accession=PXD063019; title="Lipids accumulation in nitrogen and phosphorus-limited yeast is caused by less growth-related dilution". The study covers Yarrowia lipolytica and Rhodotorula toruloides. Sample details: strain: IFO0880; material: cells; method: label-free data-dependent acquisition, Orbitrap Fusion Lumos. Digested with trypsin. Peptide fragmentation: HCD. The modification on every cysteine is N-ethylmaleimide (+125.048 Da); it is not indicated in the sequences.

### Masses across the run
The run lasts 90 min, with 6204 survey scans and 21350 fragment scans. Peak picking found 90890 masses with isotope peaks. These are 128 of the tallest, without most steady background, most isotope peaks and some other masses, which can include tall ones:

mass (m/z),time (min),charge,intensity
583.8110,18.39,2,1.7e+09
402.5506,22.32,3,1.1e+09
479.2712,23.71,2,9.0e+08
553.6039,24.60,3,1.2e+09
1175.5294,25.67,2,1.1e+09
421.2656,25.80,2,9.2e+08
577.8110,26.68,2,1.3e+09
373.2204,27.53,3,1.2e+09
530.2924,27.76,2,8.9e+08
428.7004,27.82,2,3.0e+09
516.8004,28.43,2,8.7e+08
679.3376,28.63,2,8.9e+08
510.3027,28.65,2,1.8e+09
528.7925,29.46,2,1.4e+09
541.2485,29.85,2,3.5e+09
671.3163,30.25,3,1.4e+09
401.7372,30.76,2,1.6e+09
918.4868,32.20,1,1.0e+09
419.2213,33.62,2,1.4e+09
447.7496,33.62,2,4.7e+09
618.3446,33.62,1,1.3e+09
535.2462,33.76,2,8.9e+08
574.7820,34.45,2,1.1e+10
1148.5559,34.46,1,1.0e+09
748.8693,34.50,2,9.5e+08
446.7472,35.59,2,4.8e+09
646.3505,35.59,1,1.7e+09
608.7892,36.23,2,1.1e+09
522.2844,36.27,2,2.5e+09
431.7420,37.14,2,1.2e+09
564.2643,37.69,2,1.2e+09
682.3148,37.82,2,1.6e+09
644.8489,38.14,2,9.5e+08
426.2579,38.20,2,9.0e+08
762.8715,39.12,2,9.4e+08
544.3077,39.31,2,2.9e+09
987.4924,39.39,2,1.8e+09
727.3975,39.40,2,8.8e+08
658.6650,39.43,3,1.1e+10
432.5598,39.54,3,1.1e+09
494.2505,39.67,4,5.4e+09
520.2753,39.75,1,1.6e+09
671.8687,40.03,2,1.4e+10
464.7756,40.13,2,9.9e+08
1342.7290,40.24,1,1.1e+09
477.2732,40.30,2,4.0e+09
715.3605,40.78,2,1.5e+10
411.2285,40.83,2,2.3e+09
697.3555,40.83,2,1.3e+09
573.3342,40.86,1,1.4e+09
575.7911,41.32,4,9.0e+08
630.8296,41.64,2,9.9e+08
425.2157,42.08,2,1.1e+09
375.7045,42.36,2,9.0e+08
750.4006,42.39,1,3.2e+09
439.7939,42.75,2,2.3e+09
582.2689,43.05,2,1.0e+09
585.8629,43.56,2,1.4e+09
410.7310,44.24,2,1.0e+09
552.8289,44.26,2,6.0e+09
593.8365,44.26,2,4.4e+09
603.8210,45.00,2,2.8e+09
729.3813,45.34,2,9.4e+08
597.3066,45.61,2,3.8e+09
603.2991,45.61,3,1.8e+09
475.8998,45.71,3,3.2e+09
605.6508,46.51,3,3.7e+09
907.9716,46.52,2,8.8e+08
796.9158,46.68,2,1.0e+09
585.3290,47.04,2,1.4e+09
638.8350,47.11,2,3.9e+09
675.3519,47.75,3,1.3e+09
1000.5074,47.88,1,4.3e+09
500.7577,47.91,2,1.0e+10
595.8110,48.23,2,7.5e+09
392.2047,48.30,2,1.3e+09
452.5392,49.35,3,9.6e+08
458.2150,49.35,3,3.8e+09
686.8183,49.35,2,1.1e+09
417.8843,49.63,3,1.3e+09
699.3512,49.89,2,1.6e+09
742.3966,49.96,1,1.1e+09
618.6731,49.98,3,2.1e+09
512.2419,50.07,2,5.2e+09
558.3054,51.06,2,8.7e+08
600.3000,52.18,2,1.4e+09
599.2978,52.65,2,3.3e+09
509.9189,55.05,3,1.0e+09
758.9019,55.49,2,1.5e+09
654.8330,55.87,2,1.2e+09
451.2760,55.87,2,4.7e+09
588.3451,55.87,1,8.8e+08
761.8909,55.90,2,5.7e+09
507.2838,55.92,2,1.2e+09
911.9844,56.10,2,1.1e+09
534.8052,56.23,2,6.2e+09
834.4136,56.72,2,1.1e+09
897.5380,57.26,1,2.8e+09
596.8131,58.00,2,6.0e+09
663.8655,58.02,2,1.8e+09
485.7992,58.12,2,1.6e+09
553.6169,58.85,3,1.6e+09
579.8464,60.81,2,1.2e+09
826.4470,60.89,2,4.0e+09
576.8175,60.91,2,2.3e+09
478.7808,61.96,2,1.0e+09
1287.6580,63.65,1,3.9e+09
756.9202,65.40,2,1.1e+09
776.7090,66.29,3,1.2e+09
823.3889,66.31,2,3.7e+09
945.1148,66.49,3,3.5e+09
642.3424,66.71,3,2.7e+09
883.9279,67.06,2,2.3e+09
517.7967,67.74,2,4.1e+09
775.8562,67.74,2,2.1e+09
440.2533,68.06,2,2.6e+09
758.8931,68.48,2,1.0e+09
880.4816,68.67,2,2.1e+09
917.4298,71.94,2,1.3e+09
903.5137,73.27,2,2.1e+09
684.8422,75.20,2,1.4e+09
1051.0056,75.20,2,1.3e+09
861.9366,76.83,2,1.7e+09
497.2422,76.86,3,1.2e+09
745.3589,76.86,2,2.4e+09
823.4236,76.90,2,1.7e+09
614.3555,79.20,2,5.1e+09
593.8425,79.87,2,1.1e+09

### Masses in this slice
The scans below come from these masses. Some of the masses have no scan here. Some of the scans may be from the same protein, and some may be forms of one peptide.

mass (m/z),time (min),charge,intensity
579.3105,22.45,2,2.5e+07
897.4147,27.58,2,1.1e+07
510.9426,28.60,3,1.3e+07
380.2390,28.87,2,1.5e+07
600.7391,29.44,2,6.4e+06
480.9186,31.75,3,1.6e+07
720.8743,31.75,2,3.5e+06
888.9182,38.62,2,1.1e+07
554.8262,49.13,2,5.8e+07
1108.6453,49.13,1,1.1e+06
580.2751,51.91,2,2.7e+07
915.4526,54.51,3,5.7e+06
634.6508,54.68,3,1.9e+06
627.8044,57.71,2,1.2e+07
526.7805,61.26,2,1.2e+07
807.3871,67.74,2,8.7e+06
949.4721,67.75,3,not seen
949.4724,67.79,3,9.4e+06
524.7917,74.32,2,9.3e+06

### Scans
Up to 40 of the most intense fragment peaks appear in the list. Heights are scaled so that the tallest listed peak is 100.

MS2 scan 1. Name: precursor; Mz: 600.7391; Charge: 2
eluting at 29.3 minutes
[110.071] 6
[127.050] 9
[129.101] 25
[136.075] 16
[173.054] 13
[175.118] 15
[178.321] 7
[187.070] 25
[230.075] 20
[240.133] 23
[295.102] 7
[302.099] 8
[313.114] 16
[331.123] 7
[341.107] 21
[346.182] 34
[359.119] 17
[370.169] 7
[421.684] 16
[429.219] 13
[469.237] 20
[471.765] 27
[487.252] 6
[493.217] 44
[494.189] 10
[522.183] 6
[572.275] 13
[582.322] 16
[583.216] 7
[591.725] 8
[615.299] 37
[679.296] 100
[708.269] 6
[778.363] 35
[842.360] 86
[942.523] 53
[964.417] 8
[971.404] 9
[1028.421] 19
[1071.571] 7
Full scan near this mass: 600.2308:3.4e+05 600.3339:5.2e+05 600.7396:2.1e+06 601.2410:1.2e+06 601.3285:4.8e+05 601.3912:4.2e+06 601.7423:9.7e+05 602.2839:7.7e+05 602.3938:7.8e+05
Peaks accounted for: 175.118 y1 +R, 346.182 y3 +GN, 493.217 y4 +M(+15.99), 679.296 y5 +W, 842.360 y6 +Y, 421.684 y6++, 971.404 y7 +E, 1028.421 y8 +G, 173.054 b2 +GD, 230.075 b3 +G, 359.119 b4 +E, 522.183 b5 +Y, 708.269 b6 +W, 429.219 y4-CH4SO, 615.299 y5-CH4SO, 778.363 y6-CH4SO, 341.107 b4-H2O, 331.123 a4, 494.189 a5, 187.070 GE internal, 302.099 DGE internal, 136.075 Imm-Y
ID: GDGEYWM(+15.99)GNR, confident, 99%

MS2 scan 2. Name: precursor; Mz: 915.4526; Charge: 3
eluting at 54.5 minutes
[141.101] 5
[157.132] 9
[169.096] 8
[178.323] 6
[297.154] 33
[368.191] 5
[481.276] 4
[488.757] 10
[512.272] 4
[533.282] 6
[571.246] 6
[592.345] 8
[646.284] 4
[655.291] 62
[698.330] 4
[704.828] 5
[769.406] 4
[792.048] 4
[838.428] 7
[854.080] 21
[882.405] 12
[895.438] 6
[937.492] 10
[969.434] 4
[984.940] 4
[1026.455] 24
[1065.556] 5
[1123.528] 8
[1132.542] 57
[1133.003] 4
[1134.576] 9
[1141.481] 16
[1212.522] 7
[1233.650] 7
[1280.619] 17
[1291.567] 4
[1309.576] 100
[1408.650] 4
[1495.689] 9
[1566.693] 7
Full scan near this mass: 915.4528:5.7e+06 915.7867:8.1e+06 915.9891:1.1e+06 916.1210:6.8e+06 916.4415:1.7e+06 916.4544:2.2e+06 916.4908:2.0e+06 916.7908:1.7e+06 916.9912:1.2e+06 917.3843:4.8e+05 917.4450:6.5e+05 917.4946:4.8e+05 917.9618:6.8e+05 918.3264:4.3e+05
Peaks accounted for: 698.330 y6, 882.405 y8 +PS, 969.434 y9 +S, 1026.455 y10 +G, 1141.481 y11 +N(+0.98), 571.246 y11++, 1212.522 y12 +A, 1309.576 y13 +P, 655.291 y13++, 1408.650 y14 +V, 704.828 y14++, 1495.689 y15 +S, 1566.693 y16 +A, 984.940 y20++, 1132.542 y23++ +PVV, 1280.619 y26++ +PAQ, 854.080 y26+++, 481.276 b5, 1291.567 y13-H2O, 646.284 y13-H2O++, 1123.528 y23-H2O++, 157.132 a2, 141.101 PA-CO internal, 169.096 PA internal, 297.154 PAQ internal, 512.272 PVVDT internal, 592.345 PAQPVV internal
ID: ALPAQPVVDTSVASVPAN(+0.98)GSPSPSSHDR, fairly confident, 90%

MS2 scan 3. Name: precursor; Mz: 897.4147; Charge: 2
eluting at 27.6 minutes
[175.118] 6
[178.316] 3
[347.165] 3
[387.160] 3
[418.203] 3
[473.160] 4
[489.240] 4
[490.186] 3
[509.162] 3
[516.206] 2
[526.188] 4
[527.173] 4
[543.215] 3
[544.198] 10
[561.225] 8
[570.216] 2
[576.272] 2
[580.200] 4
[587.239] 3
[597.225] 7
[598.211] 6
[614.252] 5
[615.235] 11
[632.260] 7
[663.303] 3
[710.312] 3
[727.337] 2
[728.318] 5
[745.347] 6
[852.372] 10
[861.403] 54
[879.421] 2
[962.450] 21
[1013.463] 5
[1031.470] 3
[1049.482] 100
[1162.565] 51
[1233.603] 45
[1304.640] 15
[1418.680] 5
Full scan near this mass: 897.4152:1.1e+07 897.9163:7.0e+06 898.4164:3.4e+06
Peaks accounted for: 175.118 y1 +R, 347.165 y3 +GD, 418.203 y4 +A, 489.240 y5 +A, 576.272 y6 +S, 663.303 y7 +S, 861.403 y9 +PT, 962.450 y10 +T, 1049.482 y11 +S, 1162.565 y12 +I, 1233.603 y13 +A, 1304.640 y14 +A, 1418.680 y15 +N, 490.186 b5, 561.225 b6 +A, 632.260 b7 +A, 745.347 b8 +I, 1031.470 y11-H2O, 473.160 b5-NH3, 543.215 b6-H2O, 544.198 b6-NH3, 614.252 b7-H2O, 615.235 b7-NH3, 727.337 b8-H2O, 728.318 b8-NH3, 387.160 SNNA internal
ID: SSSNNAAISTPTSSAAGDR, confident, 99%

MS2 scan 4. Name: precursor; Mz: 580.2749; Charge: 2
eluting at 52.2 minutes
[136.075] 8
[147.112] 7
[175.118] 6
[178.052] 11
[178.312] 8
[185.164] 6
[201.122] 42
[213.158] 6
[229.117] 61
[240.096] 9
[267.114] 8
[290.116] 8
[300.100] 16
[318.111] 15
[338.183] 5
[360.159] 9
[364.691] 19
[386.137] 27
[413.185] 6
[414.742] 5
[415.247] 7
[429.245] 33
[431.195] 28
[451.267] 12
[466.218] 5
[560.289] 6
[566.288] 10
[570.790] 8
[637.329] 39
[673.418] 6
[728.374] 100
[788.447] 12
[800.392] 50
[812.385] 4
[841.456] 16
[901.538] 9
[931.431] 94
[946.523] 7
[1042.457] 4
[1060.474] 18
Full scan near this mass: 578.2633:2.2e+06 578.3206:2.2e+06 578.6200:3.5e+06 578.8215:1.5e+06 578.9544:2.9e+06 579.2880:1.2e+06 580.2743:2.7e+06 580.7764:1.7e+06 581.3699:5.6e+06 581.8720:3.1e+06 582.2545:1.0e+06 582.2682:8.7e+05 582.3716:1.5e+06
Peaks accounted for: 175.118 y1 +R, 338.183 y2 +Y, 451.267 y3 +L, 566.288 y4 +D, 637.329 y5 +A, 800.392 y6 +Y, 931.431 y7 +M, 466.218 y7++, 1060.474 y8 +E, 229.117 b2 +VE, 360.159 b3 +M, 1042.457 y8-H2O, 201.122 a2, 136.075 Imm-Y
ID: VEMYADLYR, confident, 99%

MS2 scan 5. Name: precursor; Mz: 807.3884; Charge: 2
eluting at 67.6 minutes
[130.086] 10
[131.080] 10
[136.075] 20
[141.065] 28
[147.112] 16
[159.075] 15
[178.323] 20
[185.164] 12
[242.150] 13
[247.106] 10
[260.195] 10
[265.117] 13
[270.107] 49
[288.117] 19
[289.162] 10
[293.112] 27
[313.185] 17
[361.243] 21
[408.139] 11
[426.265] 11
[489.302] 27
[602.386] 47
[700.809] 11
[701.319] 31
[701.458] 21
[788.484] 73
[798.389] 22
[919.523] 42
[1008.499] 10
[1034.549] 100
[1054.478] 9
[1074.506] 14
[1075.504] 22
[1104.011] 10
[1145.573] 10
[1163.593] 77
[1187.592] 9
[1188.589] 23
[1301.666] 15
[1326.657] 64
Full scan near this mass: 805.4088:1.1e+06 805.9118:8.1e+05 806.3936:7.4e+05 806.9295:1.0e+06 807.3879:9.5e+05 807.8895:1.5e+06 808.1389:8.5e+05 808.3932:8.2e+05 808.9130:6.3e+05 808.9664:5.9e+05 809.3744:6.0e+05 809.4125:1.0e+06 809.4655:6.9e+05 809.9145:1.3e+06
Peaks accounted for: 147.112 y1 +K, 260.195 y2 +L, 361.243 y3 +T, 489.302 y4 +Q, 602.386 y5 +L, 701.458 y6 +V, 788.484 y7 +S, 919.523 y8 +M, 1034.549 y9 +N(+0.98), 1163.593 y10 +E, 1326.657 y11 +Y, 159.075 b2 +GT, 288.117 b3 +E, 130.086 y1-NH3, 1145.573 y10-H2O, 141.065 b2-H2O, 270.107 b3-H2O, 131.080 a2, 798.389 p-H2O++, 242.150 LQ internal, 265.117 EY-CO internal, 293.112 EY internal, 408.139 YEN(+0.98) internal, 136.075 Imm-Y
ID: GTEYEN(+0.98)MSVLQTLK, confident, 99%

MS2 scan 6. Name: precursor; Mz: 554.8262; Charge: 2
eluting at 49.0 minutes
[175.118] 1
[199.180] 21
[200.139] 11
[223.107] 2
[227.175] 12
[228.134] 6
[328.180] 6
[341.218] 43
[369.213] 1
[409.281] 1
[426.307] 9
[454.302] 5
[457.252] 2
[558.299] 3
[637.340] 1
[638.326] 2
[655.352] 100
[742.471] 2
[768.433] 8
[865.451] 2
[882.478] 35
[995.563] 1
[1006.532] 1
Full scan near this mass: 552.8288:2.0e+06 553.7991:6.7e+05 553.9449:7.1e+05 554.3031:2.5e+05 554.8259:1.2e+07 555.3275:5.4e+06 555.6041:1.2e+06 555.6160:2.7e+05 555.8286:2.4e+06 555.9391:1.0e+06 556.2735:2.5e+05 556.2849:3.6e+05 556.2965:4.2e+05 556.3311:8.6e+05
Peaks accounted for: 175.118 y1 +R, 457.252 y4 +GPQ, 558.299 y5 +T, 655.352 y6 +P, 328.180 y6++, 768.433 y7 +I, 882.478 y8 +N, 995.563 y9 +I, 227.175 b2 +LI, 341.218 b3 +N, 454.302 b4 +I, 637.340 y6-H2O, 638.326 y6-NH3, 865.451 y8-NH3, 199.180 a2, 426.307 a4, 200.139 IN-CO internal, 228.134 IN internal, 369.213 IPTG internal
ID: LINIPTGPQR, confident, 99%

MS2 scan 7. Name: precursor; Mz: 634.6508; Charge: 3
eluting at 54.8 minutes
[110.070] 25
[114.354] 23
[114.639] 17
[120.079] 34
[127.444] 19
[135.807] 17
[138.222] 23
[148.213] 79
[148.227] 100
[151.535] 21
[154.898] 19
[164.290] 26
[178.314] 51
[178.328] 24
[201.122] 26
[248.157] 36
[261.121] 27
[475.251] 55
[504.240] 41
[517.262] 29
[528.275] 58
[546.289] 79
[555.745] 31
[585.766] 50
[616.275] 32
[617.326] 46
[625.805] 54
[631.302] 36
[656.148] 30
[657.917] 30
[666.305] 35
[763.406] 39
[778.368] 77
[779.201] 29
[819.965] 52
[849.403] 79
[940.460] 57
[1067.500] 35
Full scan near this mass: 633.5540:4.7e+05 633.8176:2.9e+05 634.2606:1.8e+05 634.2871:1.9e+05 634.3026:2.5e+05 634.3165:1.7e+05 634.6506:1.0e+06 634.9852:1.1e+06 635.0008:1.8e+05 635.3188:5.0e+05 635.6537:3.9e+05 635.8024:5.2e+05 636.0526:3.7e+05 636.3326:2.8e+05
Peaks accounted for: no assignments
ID: no peptide assigned

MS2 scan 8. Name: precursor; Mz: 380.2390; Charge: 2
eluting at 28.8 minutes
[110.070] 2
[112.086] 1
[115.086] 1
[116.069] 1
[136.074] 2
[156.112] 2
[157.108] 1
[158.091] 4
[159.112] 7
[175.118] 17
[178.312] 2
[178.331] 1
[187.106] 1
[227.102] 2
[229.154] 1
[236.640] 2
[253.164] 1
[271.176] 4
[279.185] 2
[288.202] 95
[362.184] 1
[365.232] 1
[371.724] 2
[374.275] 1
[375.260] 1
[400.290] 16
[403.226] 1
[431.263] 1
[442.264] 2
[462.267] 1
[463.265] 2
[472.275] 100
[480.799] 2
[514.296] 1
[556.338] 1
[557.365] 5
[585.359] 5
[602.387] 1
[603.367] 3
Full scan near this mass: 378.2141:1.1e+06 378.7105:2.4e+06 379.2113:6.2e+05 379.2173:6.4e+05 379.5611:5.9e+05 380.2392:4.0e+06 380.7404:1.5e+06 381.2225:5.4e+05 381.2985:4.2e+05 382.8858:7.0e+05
Peaks accounted for: no assignments
ID: no peptide assigned

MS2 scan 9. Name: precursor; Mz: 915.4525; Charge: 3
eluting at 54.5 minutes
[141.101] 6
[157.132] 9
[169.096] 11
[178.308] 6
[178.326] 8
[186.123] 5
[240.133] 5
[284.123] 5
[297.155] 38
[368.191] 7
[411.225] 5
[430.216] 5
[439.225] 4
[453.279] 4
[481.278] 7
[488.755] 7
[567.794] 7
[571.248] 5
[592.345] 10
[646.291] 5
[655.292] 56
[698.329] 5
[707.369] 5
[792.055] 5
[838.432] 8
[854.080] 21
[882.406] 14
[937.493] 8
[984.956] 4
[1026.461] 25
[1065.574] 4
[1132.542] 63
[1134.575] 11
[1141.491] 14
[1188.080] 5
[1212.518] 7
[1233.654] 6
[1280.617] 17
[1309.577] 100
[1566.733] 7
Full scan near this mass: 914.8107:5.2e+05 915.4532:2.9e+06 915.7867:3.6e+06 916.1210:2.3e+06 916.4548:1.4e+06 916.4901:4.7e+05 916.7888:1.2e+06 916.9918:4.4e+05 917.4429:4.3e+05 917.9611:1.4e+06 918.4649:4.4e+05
Same precursor as scan 2 and at about the same time. Shared peaks include that scan's y11++, y12, y13, y13++, y20++, y23++, y26++ and y26+++.
Peaks accounted for: 698.329 y6, 882.406 y8 +PS, 1026.461 y10 +GS, 1141.491 y11 +N(+0.98), 571.248 y11++, 1212.518 y12 +A, 1309.577 y13 +P, 655.292 y13++, 984.956 y20++, 1132.542 y23++ +PVV, 1280.617 y26++ +PAQ, 854.080 y26+++, 481.278 b5, 646.291 y13-H2O++, 157.132 a2, 453.279 a5, 141.101 PA-CO internal, 169.096 PA internal, 284.123 PAN(+0.98) internal, 297.155 PAQ internal, 411.225 PVVD internal, 592.345 PAQPVV internal
ID: ALPAQPVVDTSVASVPAN(+0.98)GSPSPSSHDR, fairly confident, 90%

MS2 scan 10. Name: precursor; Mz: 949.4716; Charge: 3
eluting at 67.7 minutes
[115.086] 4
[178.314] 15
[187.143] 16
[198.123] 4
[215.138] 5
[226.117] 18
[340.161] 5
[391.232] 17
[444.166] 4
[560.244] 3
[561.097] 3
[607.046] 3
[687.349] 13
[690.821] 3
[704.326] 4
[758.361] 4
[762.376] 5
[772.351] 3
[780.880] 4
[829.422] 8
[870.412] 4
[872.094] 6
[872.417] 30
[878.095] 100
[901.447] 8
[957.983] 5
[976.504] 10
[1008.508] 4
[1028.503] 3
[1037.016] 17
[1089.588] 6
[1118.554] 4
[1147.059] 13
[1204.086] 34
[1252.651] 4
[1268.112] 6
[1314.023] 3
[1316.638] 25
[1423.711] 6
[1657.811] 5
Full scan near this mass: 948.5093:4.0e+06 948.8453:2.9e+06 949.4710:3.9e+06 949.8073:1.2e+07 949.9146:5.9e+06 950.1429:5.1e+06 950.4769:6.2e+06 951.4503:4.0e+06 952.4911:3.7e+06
Peaks accounted for: 391.232 y3 +PFK, 762.376 y7, 976.504 y9 +TL, 1089.588 y10 +L, 1252.651 y11 +Y, 1657.811 y15, 829.422 y15++, 901.447 y17++ +GS, 957.983 y18++ +L, 1008.508 y19++ +T, 1037.016 y20++ +G, 1118.554 y21++ +Y, 1147.059 y22++ +G, 1204.086 y23++ +N, 1268.112 y24++ +Q, 1316.638 y25++ +P, 878.095 y25+++, 215.138 b2 +TL, 1028.503 b10-NH3, 870.412 b17-H2O++, 187.143 a2, 1423.711 p++, 198.123 PQ-CO internal, 226.117 PQ internal, 340.161 PQN internal, 560.244 PQNGY internal
ID: TLPQNGYGTLGSPHGNYLTLNEGAPFK, confident, 99%

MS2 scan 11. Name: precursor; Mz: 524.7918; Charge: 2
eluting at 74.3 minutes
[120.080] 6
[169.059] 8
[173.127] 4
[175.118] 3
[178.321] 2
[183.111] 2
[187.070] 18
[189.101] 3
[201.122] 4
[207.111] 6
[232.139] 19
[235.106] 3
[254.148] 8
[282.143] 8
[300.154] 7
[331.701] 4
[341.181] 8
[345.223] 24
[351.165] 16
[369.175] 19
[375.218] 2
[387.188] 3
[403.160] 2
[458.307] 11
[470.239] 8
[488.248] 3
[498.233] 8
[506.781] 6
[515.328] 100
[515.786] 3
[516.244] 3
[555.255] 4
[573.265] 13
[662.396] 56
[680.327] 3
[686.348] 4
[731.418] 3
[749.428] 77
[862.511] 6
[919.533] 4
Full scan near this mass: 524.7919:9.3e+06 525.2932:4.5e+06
Peaks accounted for: 175.118 y1 +R, 232.139 y2 +G, 345.223 y3 +L, 458.307 y4 +L, 515.328 y5 +G, 662.396 y6 +F, 331.701 y6++, 749.428 y7 +S, 375.218 y7++, 862.511 y8 +L, 919.533 y9 +G, 187.070 b2 +EG, 300.154 b3 +L, 387.188 b4 +S, 731.418 y7-H2O, 169.059 b2-H2O, 282.143 b3-H2O, 369.175 b4-H2O, 516.244 b5-H2O, 573.265 b6-H2O, 686.348 b7-H2O, 515.786 p-H2O++, 173.127 LS-CO internal, 183.111 LS-H2O internal, 201.122 LS internal, 207.111 SF-CO internal, 235.106 SF internal, 120.080 Imm-F
ID: EGLSFGLLGR, confident, 99%

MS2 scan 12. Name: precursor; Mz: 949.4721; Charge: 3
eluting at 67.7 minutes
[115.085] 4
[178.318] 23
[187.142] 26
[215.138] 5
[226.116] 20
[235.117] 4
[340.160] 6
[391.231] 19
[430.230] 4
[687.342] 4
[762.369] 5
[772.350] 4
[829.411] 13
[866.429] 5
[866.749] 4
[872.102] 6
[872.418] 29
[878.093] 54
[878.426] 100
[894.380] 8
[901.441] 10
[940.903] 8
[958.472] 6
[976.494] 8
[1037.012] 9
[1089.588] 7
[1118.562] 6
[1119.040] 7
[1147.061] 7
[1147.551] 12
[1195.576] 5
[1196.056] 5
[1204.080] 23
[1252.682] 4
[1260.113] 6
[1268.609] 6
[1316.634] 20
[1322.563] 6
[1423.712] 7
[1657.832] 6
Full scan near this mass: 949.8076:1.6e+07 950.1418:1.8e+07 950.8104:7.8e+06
Same precursor as scan 10 and at about the same time. Shared peaks include scan 10's y15++, y17++, y20++, y21++, y22++, y23++, y25++ and y25+++.
Peaks accounted for: 391.231 y3 +PFK, 762.369 y7, 976.494 y9 +TL, 1089.588 y10 +L, 1252.682 y11 +Y, 1657.832 y15, 829.411 y15++, 901.441 y17++ +GS, 1037.012 y20++ +GTL, 1118.562 y21++ +Y, 1147.061 y22++ +G, 1204.080 y23++ +N, 1316.634 y25++ +PQ, 878.093 y25+++, 215.138 b2 +TL, 1423.712 b14, 1195.576 y23-NH3++, 1268.609 b13-H2O, 187.142 a2, 226.116 GAP internal, 340.160 PQN internal, 878.426 y25+++ 13C
ID: TLPQNGYGTLGSPHGNYLTLNEGAPFK, confident, 99%

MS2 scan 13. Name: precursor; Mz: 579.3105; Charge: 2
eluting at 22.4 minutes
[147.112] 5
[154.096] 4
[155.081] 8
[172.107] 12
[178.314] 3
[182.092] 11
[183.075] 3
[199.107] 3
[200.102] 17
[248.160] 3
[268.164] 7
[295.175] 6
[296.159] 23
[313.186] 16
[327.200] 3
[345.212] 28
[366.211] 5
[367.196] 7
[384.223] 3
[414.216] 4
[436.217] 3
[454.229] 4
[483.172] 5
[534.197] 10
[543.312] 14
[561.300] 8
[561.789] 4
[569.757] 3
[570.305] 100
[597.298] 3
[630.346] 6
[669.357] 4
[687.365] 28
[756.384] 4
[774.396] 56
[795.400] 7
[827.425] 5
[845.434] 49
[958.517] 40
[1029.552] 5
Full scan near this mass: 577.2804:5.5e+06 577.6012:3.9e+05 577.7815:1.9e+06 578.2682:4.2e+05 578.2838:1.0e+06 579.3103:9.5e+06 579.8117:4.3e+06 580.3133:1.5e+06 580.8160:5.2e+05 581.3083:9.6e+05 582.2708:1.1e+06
Peaks accounted for: 147.112 y1 +K, 248.160 y2 +T, 345.212 y3 +P, 543.312 y5 +PT, 630.346 y6 +S, 687.365 y7 +G, 774.396 y8 +S, 845.434 y9 +A, 958.517 y10 +L, 1029.552 y11 +A, 200.102 b2 +QA, 313.186 b3 +L, 384.223 b4 +A, 327.200 y3-H2O, 669.357 y7-H2O, 756.384 y8-H2O, 827.425 y9-H2O, 414.216 y9-H2O++, 182.092 b2-H2O, 183.075 b2-NH3, 295.175 b3-H2O, 296.159 b3-NH3, 366.211 b4-H2O, 367.196 b4-NH3, 454.229 b5-NH3, 597.298 b7-H2O, 795.400 b9-H2O, 172.107 a2, 570.305 p-H2O++, 199.107 PT internal
ID: QALASGSPTPTK, confident, 99%

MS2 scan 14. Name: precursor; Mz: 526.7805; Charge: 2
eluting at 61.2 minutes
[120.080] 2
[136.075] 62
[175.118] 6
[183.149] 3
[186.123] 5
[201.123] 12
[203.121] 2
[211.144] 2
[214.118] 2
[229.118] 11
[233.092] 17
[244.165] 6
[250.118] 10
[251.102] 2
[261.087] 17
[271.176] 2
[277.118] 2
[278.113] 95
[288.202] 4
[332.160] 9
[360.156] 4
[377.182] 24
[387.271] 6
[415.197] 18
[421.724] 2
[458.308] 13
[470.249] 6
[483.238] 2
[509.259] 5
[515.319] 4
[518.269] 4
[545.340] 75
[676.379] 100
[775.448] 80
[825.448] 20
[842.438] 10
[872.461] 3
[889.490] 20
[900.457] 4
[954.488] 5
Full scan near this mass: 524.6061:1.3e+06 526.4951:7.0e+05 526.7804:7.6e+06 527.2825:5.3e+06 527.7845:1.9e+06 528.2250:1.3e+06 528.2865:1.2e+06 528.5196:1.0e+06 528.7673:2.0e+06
Peaks accounted for: 175.118 y1 +R, 288.202 y2 +L, 387.271 y3 +V, 458.308 y4 +A, 545.340 y5 +S, 676.379 y6 +M, 775.448 y7 +V, 889.490 y8 +N, 278.113 b2 +YN, 377.182 b3 +V, 271.176 y2-NH3, 872.461 y8-NH3, 261.087 b2-NH3, 360.156 b3-NH3, 250.118 a2, 518.269 p-NH3++, 186.123 NV-CO internal, 214.118 NV internal, 136.075 Imm-Y
ID: YNVMSAVLR, confident, 99%

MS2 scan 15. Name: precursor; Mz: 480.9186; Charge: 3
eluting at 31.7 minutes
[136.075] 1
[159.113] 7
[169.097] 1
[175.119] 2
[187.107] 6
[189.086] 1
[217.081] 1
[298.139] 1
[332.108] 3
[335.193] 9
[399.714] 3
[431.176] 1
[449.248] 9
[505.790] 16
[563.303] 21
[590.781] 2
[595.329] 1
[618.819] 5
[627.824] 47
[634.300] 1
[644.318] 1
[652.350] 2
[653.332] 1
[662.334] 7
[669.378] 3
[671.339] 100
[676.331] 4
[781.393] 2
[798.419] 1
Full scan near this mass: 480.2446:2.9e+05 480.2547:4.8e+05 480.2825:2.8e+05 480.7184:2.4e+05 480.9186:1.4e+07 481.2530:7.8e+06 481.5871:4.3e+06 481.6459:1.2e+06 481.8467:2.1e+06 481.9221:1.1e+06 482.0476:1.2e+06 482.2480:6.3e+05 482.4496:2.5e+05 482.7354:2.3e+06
Peaks accounted for: 175.119 y1 +R, 669.378 y6, 335.193 y6++, 798.419 y7 +E, 399.714 y7++, 449.248 y8++ +V, 505.790 y9++ +I, 563.303 y10++ +D, 627.824 y11++ +E, 671.339 y12++ +S, 187.107 b2 +VS, 431.176 b4 +ED, 595.329 y5-NH3, 652.350 y6-NH3, 781.393 y7-NH3, 618.819 y11-H2O++, 662.334 y12-H2O++, 169.097 b2-H2O, 298.139 b3-H2O, 159.113 a2, 189.086 SE-CO internal, 217.081 SE internal, 332.108 SED internal
ID: VSEDIVEGPPSRR, confident, 99%

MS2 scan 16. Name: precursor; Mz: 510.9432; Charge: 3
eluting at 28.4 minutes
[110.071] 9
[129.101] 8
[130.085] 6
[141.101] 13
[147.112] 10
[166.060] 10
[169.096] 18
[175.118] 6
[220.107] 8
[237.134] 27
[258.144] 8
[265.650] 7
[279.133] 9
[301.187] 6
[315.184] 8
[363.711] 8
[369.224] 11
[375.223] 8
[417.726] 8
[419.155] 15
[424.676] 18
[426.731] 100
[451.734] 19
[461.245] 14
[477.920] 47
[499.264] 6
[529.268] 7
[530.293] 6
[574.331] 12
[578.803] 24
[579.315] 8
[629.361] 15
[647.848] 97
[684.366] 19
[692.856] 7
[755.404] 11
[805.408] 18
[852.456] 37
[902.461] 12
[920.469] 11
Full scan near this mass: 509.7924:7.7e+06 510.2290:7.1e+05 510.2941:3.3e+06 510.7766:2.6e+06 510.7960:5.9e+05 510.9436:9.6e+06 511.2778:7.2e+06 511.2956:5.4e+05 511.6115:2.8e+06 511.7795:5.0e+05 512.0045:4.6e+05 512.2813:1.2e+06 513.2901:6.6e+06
Peaks accounted for: 147.112 y1 +K, 375.223 y3 +VE, 805.408 y7, 902.461 y8 +P, 451.734 y8++, 579.315 y10++ +RV, 647.848 y11++ +H, 477.920 y12+++ +H, 237.134 b2 +VH, 530.293 b4 +HR, 265.650 b4++, 629.361 b5 +V, 315.184 b5++, 363.711 b6++ +P, 578.803 b10++, 692.856 b12++ +VE, 129.101 y1-H2O, 130.085 y1-NH3, 258.144 y2-H2O, 141.101 PA-CO internal, 169.096 PA internal, 110.071 Imm-H
ID: VHHRVPPAFDVEK, confident, 99%

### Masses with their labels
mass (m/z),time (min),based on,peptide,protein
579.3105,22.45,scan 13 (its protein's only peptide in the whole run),QALASGSPTPTK,BY PROTMAP: gi|472587222|gb|EMS24721.1| heat shock transcription factor [Rhodosporidium toruloides NP11] gi|647401146|emb|CDR47179.1| RHTO0S14e00298g1_1 [Rhodosporidium toruloides] (A0A0K3CAB8) (rests on one peptide)
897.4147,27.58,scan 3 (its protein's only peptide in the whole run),SSSNNAAISTPTSSAAGDR,Allergen (A0A0K3CFI0) (rests on one peptide)
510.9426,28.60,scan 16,VHHRVPPAFDVEK,Manganese superoxide dismutase (A0A0K3CNV9)
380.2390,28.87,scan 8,unassigned,-
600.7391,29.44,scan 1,GDGEYWM(+15.99)GNR,RNA polymerase II-associated protein (A0A0K3C479)
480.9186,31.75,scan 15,VSEDIVEGPPSRR,RHTO0S13e01926g1_1 (A0A061BIH9)
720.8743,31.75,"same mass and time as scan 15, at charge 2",VSEDIVEGPPSRR,RHTO0S13e01926g1_1 (A0A061BIH9)
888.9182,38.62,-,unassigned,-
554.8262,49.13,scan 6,LINIPTGPQR,RNA polymerase II-associated protein (A0A0K3C479)
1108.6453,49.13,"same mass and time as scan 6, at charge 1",LINIPTGPQR,RNA polymerase II-associated protein (A0A0K3C479)
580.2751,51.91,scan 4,VEMYADLYR,RHTO0S13e01926g1_1 (A0A061BIH9)
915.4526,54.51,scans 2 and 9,ALPAQPVVDTSVASVPAN(+0.98)GSPSPSSHDR,BY PROTMAP: gi|472584191|gb|EMS21797.1| RNA-binding protein [Rhodosporidium toruloides NP11] (A0A0K3CL48)
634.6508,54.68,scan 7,unassigned,-
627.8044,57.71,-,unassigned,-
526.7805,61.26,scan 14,YNVMSAVLR,RHTO0S13e01926g1_1 (A0A061BIH9)
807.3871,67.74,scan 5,GTEYEN(+0.98)MSVLQTLK,Manganese superoxide dismutase (A0A0K3CNV9)
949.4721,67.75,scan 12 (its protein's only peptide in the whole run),TLPQNGYGTLGSPHGNYLTLNEGAPFK,Cation efflux protein transmembrane domain-containing protein (A0A0K3CEK9) (rests on one peptide)
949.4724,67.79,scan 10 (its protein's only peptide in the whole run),TLPQNGYGTLGSPHGNYLTLNEGAPFK,Cation efflux protein transmembrane domain-containing protein (A0A0K3CEK9) (rests on one peptide)
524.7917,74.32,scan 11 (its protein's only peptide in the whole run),EGLSFGLLGR,Putative membrane protein (A0A2T0A7A0) (rests on one peptide)

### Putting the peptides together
- Scans 1 and 6: 2 peptides of RNA polymerase II-associated protein (FGENESH: predicted gene_1.240, A0A0K3C479). These scans cover residues 30-39 and 78-87 of its 463 residues.
- Scans 4, 14 and 15: 3 peptides of RHTO0S13e01926g1_1 (RHTO0S_13e01926g, A0A061BIH9). These scans cover residues 73-85, 112-120 and 510-518 of its 748 residues.
- Scans 5 and 16: 2 peptides of Manganese superoxide dismutase (FGENESH: predicted gene_12.191, A0A0K3CNV9). These scans cover residues 33-45 and 77-90 of its 343 residues.